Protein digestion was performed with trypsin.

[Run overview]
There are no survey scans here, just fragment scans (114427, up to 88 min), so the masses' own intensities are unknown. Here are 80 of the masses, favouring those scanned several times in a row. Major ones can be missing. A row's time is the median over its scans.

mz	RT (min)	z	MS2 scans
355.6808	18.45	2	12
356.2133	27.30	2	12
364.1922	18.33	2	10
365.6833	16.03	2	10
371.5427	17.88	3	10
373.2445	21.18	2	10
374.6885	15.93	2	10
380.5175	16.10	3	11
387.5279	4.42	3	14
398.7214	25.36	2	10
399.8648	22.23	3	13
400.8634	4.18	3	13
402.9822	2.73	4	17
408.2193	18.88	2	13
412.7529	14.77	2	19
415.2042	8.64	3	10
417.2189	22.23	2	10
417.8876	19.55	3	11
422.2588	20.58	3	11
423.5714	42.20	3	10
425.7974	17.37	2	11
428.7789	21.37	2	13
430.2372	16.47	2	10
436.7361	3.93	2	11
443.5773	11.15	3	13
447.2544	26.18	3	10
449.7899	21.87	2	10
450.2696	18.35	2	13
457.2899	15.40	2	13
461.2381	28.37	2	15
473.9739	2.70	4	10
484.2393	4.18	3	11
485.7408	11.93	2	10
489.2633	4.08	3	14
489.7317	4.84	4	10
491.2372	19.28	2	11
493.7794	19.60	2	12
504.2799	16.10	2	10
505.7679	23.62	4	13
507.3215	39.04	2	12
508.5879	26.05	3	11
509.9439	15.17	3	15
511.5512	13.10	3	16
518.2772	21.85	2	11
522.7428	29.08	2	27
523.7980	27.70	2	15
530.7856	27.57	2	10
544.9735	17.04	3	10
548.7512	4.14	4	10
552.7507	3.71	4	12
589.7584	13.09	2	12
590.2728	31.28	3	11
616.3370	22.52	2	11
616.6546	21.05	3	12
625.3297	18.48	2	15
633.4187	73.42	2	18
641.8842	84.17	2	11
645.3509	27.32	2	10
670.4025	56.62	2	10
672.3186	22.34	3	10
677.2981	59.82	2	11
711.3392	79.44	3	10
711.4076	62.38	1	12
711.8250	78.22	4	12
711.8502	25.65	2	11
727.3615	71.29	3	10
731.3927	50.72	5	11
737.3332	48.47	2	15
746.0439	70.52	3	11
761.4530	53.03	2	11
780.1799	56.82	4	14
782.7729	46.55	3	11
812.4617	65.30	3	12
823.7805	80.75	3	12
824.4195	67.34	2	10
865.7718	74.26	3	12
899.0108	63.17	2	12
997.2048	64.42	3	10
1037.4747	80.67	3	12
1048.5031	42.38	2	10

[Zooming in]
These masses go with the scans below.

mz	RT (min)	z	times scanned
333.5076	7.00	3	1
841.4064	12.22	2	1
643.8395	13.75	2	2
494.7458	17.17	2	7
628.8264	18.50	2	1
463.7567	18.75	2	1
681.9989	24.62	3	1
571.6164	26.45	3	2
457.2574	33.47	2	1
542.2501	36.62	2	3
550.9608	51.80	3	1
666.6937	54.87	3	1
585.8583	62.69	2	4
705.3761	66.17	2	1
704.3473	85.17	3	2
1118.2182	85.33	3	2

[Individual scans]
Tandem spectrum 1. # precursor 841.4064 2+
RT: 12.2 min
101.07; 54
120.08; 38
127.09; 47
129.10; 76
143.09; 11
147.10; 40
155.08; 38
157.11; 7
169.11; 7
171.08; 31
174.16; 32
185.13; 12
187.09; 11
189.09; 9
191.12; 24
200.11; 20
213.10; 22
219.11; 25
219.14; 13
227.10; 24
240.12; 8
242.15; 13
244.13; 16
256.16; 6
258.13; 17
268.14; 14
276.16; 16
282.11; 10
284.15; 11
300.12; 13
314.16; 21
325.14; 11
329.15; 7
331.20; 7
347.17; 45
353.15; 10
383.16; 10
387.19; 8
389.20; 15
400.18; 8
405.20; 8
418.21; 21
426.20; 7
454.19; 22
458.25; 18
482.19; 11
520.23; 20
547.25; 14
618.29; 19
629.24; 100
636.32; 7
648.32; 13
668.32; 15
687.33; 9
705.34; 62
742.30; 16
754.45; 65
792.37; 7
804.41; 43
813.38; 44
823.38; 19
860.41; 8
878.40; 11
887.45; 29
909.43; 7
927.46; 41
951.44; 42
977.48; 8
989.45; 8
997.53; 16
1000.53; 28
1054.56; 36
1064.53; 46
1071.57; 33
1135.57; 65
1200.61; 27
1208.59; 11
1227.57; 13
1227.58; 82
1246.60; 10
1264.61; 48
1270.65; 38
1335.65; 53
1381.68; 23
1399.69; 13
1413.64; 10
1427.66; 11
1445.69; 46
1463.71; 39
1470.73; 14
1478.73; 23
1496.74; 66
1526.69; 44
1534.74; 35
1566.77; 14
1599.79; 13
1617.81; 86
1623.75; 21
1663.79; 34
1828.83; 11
Potential peptides:
#1 FAQAEALM(+15.99)VGKDEEK - very strong, 99%
Annotated peaks: 101.07 -> immonium Q, 120.08 -> immonium F, 191.12 -> a2+, 219.11 -> b2+, 276.16 -> y2+, 329.15 -> int(QAE), 347.17 -> b3+, 387.19 -> y3-H2O+, 400.18 -> int(AQAE), 405.20 -> y3+, 418.21 -> b4+, 520.23 -> y4+, 547.25 -> b5+, 618.29 -> b6+, 648.32 -> y5+, 668.32 -> y12++, 687.33 -> y6-H2O+, 705.34 -> y6+, 804.41 -> y7+, 878.40 -> b8+, 887.45 -> y8-CH4SO+, 951.44 -> y8+, 977.48 -> b9+, 1000.53 -> y9-CH4SO+, 1064.53 -> y9+, 1071.57 -> y10-CH4SO+, 1135.57 -> y10+, 1200.61 -> y11-CH4SO+, 1246.60 -> y11-H2O+, 1264.61 -> y11+, 1335.65 -> y12+, 1445.69 -> y13-H2O+, 1463.71 -> y13+, 1534.74 -> y14+

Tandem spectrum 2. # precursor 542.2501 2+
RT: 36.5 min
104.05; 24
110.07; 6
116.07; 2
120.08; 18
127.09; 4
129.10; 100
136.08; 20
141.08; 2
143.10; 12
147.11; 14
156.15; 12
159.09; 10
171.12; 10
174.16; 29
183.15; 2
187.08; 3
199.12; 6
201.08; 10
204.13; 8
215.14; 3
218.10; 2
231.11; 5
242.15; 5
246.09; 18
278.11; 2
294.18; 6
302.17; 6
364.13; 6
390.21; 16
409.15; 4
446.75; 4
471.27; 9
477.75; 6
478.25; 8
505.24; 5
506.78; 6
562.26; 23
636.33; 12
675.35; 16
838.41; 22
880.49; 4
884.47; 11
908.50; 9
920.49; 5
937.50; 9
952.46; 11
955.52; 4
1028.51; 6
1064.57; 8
Potential peptides:
#1 MNYLGDWGK - very strong, 99%
Annotated peaks: 104.05 -> immonium M, 129.10 -> y1-H2O+, 136.08 -> immonium Y, 147.11 -> y1+, 159.09 -> immonium W, 204.13 -> y2+, 218.10 -> a2+, 246.09 -> b2+, 390.21 -> y3+, 409.15 -> b3+, 505.24 -> y4+, 562.26 -> y5+, 675.35 -> y6+, 838.41 -> y7+, 952.46 -> y8+

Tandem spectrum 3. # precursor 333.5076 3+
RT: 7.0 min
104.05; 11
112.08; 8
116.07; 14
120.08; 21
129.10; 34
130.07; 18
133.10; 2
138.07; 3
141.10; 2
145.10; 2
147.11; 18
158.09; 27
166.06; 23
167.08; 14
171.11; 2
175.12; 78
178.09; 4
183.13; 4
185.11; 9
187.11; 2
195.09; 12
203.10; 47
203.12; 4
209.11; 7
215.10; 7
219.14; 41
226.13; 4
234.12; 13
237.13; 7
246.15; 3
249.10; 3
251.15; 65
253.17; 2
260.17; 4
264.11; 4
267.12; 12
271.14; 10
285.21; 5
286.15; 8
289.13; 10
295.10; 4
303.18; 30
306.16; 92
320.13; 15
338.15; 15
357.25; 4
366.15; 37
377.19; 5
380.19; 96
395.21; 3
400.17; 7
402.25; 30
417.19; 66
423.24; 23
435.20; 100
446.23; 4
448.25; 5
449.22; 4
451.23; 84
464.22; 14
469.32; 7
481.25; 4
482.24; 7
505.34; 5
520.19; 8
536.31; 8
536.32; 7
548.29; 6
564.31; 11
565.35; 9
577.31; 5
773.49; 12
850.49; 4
Potential peptides:
#1 IHEALEMR - very strong, 99%
Annotated peaks: 104.05 -> immonium M, 158.09 -> y1-NH3+, 175.12 -> y1+, 251.15 -> b2+, 289.13 -> y2-NH3+, 306.16 -> y2+, 320.13 -> int(HEA-H2O), 338.15 -> int(HEA), 380.19 -> b3+, 417.19 -> y3-H2O+, 423.24 -> a4+, 435.20 -> y3+, 451.23 -> b4+, 536.32 -> a5+, 548.29 -> y4+, 564.31 -> b5+

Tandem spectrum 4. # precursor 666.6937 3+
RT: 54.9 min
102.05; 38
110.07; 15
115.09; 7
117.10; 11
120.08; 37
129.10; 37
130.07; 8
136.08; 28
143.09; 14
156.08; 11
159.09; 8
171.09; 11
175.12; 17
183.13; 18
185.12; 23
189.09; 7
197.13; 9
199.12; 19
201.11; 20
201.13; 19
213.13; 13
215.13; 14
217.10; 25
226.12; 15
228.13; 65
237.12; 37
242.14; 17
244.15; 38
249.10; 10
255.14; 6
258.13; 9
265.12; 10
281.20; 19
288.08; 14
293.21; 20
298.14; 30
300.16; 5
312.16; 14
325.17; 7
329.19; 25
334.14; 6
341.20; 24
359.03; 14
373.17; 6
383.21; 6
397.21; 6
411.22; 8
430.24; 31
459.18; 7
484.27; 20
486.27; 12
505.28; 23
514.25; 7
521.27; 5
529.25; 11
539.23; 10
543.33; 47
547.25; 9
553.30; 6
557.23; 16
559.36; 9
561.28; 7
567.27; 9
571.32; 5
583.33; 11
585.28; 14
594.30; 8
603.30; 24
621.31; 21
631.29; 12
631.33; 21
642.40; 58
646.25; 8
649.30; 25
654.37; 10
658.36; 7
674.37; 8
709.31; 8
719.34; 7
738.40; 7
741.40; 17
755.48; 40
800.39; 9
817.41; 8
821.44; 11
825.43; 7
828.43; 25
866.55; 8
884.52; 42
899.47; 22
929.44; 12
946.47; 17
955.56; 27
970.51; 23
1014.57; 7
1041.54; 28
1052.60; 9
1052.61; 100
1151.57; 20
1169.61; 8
Potential peptides:
#1 VQLFTNNEPAEIVLTGPR - very strong, 99%
Annotated peaks: 102.05 -> immonium E, 120.08 -> immonium F, 175.12 -> y1+, 228.13 -> b2+, 255.14 -> y2-NH3+, 298.14 -> int(EPA), 312.16 -> y3-NH3+, 329.19 -> y3+, 411.22 -> int(PAEI), 430.24 -> y4+, 459.18 -> int(TNNE), 543.33 -> y5+, 571.32 -> b5-H2O+, 642.40 -> y6+, 755.48 -> y7+, 800.39 -> b7-NH3+, 817.41 -> b7+, 884.52 -> y8+, 929.44 -> b8-NH3+, 946.47 -> b8+, 955.56 -> y9+, 1052.61 -> y10+

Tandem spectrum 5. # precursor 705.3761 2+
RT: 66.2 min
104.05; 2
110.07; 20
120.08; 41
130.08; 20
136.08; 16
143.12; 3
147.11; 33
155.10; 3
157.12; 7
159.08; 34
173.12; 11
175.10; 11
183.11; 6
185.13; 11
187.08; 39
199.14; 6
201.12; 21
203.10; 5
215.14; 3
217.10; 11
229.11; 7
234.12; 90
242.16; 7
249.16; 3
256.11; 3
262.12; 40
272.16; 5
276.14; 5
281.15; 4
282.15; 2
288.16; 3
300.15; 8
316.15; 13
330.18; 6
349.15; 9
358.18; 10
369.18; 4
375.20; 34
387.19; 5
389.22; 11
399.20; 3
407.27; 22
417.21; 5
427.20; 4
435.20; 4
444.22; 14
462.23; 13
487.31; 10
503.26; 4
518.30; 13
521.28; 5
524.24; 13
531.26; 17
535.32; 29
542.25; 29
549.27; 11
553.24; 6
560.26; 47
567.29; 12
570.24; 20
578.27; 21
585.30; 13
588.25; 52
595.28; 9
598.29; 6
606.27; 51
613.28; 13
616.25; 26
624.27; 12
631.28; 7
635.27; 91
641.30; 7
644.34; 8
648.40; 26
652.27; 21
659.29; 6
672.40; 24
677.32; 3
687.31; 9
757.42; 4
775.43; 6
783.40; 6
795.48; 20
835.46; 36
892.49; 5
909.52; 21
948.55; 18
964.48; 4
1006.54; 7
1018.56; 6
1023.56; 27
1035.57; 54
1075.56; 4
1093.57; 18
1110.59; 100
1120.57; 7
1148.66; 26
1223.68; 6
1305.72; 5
Potential peptides:
#1 DAISNNFIQFLK - very strong, 99%
Annotated peaks: 120.08 -> immonium F, 147.11 -> y1+, 159.08 -> a2+, 272.16 -> a3+, 282.15 -> b3-H2O+, 300.15 -> b3+, 369.18 -> b4-H2O+, 375.20 -> int(NFI), 387.19 -> b4+, 389.22 -> int(FIQ), 407.27 -> y3+, 503.26 -> int(NFIQ), 518.30 -> y4-NH3+, 535.32 -> y4+, 648.40 -> y5+, 795.48 -> y6+, 892.49 -> y7-NH3+, 909.52 -> y7+, 1006.54 -> y8-NH3+, 1023.56 -> y8+, 1093.57 -> y9-NH3+, 1110.59 -> y9+, 1223.68 -> y10+

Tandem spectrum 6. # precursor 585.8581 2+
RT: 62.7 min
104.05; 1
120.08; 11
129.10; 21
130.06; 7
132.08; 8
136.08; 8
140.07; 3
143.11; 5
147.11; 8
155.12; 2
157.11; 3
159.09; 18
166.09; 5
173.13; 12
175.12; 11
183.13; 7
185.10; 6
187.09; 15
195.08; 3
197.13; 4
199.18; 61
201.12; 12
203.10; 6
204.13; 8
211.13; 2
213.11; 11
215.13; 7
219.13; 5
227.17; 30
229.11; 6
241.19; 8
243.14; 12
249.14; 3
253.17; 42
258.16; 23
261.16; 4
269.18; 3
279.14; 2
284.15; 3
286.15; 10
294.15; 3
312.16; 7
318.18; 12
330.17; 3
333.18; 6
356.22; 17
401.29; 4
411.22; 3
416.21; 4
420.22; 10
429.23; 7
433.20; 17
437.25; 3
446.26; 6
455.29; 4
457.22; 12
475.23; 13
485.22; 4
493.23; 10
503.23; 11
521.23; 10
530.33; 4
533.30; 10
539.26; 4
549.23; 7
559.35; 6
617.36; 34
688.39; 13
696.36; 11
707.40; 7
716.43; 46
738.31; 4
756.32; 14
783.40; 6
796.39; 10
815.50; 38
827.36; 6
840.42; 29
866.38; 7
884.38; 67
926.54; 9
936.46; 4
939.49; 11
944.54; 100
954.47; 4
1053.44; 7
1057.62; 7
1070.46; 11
Potential peptides:
#1 LIEVVSELLR - very strong, 99%
Annotated peaks: 175.12 -> y1+, 199.18 -> a2+, 312.16 -> int(SEL-H2O), 330.17 -> int(SEL), 356.22 -> b3+, 401.29 -> y3+, 455.29 -> b4+, 530.33 -> y4+, 617.36 -> y5+, 716.43 -> y6+, 815.50 -> y7+, 926.54 -> y8-H2O+, 944.54 -> y8+, 1057.62 -> y9+

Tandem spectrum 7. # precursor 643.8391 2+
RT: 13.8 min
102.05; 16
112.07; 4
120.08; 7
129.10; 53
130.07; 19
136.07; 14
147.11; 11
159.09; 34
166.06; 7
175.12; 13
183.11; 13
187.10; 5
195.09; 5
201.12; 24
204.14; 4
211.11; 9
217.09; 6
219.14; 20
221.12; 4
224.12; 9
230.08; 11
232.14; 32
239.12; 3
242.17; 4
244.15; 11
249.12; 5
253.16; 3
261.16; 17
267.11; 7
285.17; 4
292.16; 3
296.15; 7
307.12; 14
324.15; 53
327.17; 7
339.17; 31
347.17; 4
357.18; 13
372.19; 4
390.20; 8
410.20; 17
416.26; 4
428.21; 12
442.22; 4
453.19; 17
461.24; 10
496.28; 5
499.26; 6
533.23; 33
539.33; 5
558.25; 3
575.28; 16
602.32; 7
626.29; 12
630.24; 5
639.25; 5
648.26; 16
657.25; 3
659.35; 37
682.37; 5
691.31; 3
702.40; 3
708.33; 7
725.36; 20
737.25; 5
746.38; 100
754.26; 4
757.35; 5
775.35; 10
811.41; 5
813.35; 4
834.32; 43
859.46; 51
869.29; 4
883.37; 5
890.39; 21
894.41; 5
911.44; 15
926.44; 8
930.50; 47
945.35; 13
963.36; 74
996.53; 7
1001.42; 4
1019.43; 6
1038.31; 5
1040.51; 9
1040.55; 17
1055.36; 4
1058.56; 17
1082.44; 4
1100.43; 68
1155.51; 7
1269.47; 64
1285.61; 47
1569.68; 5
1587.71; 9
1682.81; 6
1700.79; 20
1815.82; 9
Potential peptides:
#1 EVQALSGGELQR - very strong, 99%
Annotated peaks: 102.05 -> a1+, 175.12 -> y1+, 211.11 -> b2-H2O+, 285.17 -> y2-H2O+, 339.17 -> b3-H2O+, 410.20 -> b4-H2O+, 416.26 -> y3+, 428.21 -> b4+, 602.32 -> y5+, 659.35 -> y6+, 746.38 -> y7+, 859.46 -> y8+, 930.50 -> y9+, 1040.55 -> y10-H2O+, 1058.56 -> y10+
Probably mixed in: NDIRPEWEDEANAEGGK (3+), giving 204.14 -> y2+, 261.16 -> y3+, 390.20 -> y4+, 461.24 -> y5+, 499.26 -> b4+, 575.28 -> y6+, 725.36 -> b6+, 775.35 -> y8+, 890.39 -> y9+, 911.44 -> b7+, 1019.43 -> y10+, 1155.51 -> b9+, 1587.71 -> y14+, 1700.79 -> y15+, 1815.82 -> y16+

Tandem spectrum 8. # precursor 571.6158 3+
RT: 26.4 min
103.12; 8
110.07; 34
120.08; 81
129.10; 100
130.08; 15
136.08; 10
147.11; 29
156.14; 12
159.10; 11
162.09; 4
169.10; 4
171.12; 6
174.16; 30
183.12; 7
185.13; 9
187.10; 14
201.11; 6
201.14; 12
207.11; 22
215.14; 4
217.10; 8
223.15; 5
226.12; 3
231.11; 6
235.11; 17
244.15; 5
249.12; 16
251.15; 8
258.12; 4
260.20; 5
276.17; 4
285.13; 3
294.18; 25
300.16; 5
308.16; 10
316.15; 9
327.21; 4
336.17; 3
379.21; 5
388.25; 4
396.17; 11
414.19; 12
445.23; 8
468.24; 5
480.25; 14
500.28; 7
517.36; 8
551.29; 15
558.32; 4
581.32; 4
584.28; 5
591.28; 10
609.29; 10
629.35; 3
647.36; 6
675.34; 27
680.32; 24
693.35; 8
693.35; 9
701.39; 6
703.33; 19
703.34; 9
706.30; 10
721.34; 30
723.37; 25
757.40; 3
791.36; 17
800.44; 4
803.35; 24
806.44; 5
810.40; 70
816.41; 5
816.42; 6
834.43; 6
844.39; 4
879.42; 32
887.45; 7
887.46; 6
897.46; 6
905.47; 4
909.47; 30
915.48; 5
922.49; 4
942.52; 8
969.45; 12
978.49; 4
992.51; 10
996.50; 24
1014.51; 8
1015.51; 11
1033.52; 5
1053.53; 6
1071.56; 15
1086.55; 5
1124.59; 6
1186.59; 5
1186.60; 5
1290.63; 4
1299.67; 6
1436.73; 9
Potential peptides:
#1 EFHLGHLAQAEGEFK - very strong, 99%
Annotated peaks: 110.07 -> immonium H, 120.08 -> immonium F, 129.10 -> y1-H2O+, 147.11 -> y1+, 249.12 -> a2+, 294.18 -> y2+, 379.21 -> int(GHLA), 396.17 -> b3-H2O+, 445.23 -> int(HLGH), 480.25 -> y4+, 584.28 -> b5+, 591.28 -> y5-H2O+, 609.29 -> y5+, 680.32 -> y6+, 693.35 -> a6+, 703.33 -> b6-H2O+, 721.34 -> b6+, 791.36 -> y7-NH3+, 816.41 -> b7-H2O+, 834.43 -> b7+, 879.42 -> y8+, 887.45 -> b8-H2O+, 905.47 -> b8+, 992.51 -> y9+, 1015.51 -> b9-H2O+, 1033.52 -> b9+, 1086.55 -> b10-H2O+, 1186.59 -> y11+, 1290.63 -> b12+, 1299.67 -> y12+, 1436.73 -> y13+

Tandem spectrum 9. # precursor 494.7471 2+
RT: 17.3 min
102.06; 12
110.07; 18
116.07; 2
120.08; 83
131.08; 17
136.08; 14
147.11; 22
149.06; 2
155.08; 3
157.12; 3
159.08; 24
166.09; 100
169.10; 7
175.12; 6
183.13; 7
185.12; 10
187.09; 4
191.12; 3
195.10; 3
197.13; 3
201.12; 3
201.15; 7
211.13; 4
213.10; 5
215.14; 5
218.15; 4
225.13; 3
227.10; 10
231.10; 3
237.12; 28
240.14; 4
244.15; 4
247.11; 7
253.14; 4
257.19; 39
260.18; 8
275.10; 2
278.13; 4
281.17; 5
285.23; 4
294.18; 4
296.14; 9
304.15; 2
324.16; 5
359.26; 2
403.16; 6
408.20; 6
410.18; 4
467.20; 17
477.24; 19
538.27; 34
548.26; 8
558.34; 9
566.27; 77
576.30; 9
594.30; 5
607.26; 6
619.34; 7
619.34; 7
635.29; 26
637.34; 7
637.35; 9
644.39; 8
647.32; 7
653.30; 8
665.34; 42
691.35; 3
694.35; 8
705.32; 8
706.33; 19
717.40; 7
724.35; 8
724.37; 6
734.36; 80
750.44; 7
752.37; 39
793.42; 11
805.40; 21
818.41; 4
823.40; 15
Potential peptides:
#1 ASHGGGVVSAF - very strong, 99%
Annotated peaks: 110.07 -> immonium H, 120.08 -> immonium F, 159.08 -> b2+, 166.09 -> y1+, 237.12 -> y2+, 278.13 -> b3-H2O+, 296.14 -> b3+, 324.16 -> y3+, 410.18 -> b5+, 467.20 -> b6+, 538.27 -> a7+, 548.26 -> b7-H2O+, 566.27 -> b7+, 637.34 -> a8+, 665.34 -> b8+, 724.37 -> a9+, 734.36 -> b9-H2O+, 752.37 -> b9+, 805.40 -> b10-H2O+, 823.40 -> b10+

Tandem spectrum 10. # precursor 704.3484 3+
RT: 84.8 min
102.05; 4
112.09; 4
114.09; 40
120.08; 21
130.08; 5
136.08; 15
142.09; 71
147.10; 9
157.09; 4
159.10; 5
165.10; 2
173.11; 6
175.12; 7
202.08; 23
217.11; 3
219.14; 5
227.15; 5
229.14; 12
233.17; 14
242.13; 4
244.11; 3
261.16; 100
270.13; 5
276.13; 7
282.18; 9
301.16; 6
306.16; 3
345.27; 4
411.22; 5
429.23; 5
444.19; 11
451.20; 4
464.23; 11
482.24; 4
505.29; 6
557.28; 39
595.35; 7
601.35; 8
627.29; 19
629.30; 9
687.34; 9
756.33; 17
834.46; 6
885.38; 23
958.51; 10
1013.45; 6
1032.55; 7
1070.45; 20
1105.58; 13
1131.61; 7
Potential peptides:
#1 VSILDILDTAGQEEYSAMR - strong, 90%
Annotated peaks: 102.05 -> immonium E, 136.08 -> immonium Y, 175.12 -> y1+, 282.18 -> b3-H2O+, 306.16 -> y2+, 429.23 -> int(SILD), 464.23 -> y4+, 627.29 -> y5+, 756.33 -> y6+, 885.38 -> y7+, 1013.45 -> y8+, 1070.45 -> y9+

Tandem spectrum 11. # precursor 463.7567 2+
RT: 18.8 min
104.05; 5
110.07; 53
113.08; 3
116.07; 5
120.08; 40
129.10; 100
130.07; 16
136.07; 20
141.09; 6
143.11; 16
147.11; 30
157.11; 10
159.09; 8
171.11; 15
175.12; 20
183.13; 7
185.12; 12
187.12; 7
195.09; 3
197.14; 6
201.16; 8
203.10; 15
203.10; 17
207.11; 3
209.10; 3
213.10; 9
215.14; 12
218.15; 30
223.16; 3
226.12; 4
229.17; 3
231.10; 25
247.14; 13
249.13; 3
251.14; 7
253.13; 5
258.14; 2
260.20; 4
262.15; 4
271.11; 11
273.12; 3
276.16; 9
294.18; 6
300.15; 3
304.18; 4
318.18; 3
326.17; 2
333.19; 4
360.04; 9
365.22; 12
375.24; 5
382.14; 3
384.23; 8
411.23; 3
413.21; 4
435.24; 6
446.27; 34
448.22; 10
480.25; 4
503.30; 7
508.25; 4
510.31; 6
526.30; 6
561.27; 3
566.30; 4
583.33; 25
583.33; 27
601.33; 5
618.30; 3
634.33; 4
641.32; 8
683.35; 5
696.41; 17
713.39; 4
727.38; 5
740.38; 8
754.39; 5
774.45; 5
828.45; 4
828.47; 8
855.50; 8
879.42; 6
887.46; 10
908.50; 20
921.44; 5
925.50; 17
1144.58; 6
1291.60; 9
Potential peptides:
#1 ETLHALSR - very strong, 99%
Annotated peaks: 110.07 -> immonium H, 157.11 -> y1-H2O+, 175.12 -> y1+, 203.10 -> a2+, 231.10 -> b2+, 262.15 -> y2+, 326.17 -> b3-H2O+, 333.19 -> b6++, 375.24 -> y3+, 446.27 -> y4+, 566.30 -> y5-NH3+, 583.33 -> y5+, 696.41 -> y6+

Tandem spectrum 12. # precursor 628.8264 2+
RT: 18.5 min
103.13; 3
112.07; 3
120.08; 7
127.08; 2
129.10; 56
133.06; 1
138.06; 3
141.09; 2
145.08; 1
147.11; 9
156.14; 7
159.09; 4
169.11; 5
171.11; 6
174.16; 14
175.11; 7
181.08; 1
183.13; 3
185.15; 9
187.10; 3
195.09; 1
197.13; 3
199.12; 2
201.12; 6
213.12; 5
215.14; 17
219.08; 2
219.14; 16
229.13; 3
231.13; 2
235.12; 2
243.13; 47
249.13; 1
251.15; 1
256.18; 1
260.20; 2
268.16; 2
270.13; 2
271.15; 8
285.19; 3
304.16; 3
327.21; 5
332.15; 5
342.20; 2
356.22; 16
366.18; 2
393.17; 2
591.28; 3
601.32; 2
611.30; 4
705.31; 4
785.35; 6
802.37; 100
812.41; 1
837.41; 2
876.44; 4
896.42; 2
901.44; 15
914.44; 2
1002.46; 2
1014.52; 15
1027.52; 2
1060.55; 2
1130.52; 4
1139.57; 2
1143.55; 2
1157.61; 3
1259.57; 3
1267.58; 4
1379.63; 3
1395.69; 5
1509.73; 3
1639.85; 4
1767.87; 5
Potential peptides:
#1 LEIVPNSAEER - very strong, 99%
Annotated peaks: 197.13 -> int(VP), 215.14 -> a2+, 243.13 -> b2+, 304.16 -> y2+, 342.20 -> int(EIV), 356.22 -> b3+, 393.17 -> y7-NH3++, 591.28 -> y5+, 705.31 -> y6+, 785.35 -> y7-NH3+, 802.37 -> y7+, 901.44 -> y8+, 1014.52 -> y9+

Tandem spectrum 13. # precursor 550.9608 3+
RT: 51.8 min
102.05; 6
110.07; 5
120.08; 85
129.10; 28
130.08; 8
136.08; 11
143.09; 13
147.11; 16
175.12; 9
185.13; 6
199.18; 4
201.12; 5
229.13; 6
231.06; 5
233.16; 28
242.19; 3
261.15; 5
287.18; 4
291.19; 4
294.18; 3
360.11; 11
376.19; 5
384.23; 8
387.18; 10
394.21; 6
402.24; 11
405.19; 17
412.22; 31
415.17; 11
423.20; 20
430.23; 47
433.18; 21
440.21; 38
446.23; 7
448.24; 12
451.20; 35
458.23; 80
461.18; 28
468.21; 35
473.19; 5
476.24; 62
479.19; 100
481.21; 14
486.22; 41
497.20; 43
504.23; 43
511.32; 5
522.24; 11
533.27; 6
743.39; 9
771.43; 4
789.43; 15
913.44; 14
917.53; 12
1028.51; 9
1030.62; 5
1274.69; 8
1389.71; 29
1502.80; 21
Potential peptides:
#1 FLDDELKEDLATLK as its M+1 isotope - strong, 95%
Annotated peaks: 102.05 -> immonium E, 120.08 -> immonium F, 129.10 -> y1-H2O+, 147.11 -> y1+, 242.19 -> y2-H2O+, 376.19 -> b3+, 743.39 -> b13-H2O++, 771.43 -> y7-H2O+, 789.43 -> y7+, 917.53 -> y8+, 1030.62 -> y9+, 1274.69 -> y11+, 1389.71 -> y12+, 1502.80 -> y13+

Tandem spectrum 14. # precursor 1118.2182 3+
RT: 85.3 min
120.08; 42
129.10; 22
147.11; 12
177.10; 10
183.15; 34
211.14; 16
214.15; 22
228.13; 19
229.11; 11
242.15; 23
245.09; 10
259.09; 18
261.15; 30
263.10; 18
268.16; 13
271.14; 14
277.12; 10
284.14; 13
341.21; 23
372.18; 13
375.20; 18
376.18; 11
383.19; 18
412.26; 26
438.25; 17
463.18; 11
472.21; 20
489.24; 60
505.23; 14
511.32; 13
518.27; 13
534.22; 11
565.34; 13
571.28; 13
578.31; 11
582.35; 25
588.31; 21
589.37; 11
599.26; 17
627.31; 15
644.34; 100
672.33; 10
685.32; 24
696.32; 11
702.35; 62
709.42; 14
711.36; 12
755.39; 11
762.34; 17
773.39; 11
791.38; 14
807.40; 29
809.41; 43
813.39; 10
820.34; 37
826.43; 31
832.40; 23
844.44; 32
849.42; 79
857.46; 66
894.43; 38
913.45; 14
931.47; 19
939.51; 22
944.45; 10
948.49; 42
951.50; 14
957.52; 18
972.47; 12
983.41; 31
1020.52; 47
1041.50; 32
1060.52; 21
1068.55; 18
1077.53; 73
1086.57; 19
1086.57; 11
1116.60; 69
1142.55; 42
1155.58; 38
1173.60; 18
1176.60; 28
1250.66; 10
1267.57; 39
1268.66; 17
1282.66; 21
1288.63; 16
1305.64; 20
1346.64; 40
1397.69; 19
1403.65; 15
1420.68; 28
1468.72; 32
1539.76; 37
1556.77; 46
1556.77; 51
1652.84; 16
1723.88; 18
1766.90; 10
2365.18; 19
Potential peptides:
#1 DFM(+15.99)VEQELLNTKDTLPLGFTFSYPASQNK as its M+3 isotope - strong, 85%
Annotated peaks: 120.08 -> immonium F, 245.09 -> b2-H2O+, 261.15 -> y2+, 263.10 -> b2+, 268.16 -> int(PLG), 627.31 -> y6-NH3+, 644.34 -> y6+, 807.40 -> y7+, 826.43 -> y15-H2O++, 894.43 -> y8+, 1041.50 -> y9+, 1142.55 -> y10+, 1346.64 -> y12+, 1539.76 -> y14-NH3+, 1556.77 -> y14+, 1652.84 -> y15-NH3+

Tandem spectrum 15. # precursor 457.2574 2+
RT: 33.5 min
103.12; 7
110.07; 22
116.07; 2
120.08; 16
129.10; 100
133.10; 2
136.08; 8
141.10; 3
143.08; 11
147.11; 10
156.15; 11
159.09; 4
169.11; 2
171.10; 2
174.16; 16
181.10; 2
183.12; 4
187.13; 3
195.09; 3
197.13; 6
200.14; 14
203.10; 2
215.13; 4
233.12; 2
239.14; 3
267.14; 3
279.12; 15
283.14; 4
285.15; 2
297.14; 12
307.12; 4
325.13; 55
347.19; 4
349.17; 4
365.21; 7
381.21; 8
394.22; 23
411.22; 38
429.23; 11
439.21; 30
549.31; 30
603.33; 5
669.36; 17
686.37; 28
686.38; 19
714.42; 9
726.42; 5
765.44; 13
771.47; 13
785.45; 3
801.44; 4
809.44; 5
Potential peptides: unknown

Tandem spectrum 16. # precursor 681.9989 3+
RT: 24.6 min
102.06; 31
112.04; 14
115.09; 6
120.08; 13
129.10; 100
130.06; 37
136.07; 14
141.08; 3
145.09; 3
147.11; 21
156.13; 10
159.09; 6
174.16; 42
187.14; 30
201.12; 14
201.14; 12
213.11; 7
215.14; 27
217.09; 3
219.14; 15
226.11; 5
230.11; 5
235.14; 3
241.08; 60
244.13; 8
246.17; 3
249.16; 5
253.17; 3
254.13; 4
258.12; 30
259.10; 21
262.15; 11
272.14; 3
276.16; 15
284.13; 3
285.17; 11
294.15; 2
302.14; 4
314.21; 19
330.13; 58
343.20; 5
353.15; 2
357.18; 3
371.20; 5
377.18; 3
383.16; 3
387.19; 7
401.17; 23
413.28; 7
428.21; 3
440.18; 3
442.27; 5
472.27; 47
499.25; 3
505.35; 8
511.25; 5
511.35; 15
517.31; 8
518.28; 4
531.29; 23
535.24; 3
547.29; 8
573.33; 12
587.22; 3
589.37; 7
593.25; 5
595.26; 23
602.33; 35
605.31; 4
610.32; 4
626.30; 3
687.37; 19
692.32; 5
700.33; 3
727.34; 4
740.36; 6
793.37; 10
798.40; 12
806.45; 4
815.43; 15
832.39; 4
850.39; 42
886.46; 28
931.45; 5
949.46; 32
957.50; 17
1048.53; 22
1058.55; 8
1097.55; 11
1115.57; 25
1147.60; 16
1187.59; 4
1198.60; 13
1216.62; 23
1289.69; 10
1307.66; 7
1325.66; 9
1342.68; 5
Potential peptides:
#1 (+42.01)-SEAAADLQTGTAAQNTPVEK - very strong, 99%
Annotated peaks: 102.06 -> a1+, 241.08 -> b2-H2O+, 259.10 -> b2+, 276.16 -> y2+, 302.14 -> a3+, 330.13 -> b3+, 357.18 -> int(DLQ), 371.20 -> int(AADL), 383.16 -> b4-H2O+, 401.17 -> b4+, 428.21 -> int(ADLQ), 472.27 -> y4+, 573.33 -> y5+, 687.37 -> y6+, 798.40 -> y7-NH3+, 815.43 -> y7+, 886.46 -> y8+, 949.46 -> y19-NH3++, 957.50 -> y9+, 1058.55 -> y10+, 1097.55 -> y11-H2O+, 1115.57 -> y11+, 1198.60 -> y12-H2O+, 1216.62 -> y12+
Probably mixed in: TIVVVGTVTDDSR (2+), giving 215.14 -> b2+, 262.15 -> y2+, 314.21 -> b3+, 377.18 -> y3+, 413.28 -> b4+, 593.25 -> y5+, 692.32 -> y6+, 793.37 -> y7+, 850.39 -> y8+, 1048.53 -> y10+, 1147.60 -> y11+

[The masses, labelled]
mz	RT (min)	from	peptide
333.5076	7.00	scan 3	IHEALEMR
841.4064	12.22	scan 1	FAQAEALM(+15.99)VGKDEEK
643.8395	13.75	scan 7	EVQALSGGELQR
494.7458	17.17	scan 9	ASHGGGVVSAF
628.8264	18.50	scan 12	LEIVPNSAEER
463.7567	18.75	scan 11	ETLHALSR
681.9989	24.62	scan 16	(+42.01)-SEAAADLQTGTAAQNTPVEK
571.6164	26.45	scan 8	EFHLGHLAQAEGEFK
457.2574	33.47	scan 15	no label
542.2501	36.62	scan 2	MNYLGDWGK
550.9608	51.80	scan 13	FLDDELKEDLATLK as its M+1 isotope
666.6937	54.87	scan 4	VQLFTNNEPAEIVLTGPR
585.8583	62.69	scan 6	LIEVVSELLR
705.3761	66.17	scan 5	DAISNNFIQFLK
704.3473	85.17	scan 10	VSILDILDTAGQEEYSAMR
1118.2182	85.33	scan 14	DFM(+15.99)VEQELLNTKDTLPLGFTFSYPASQNK as its M+3 isotope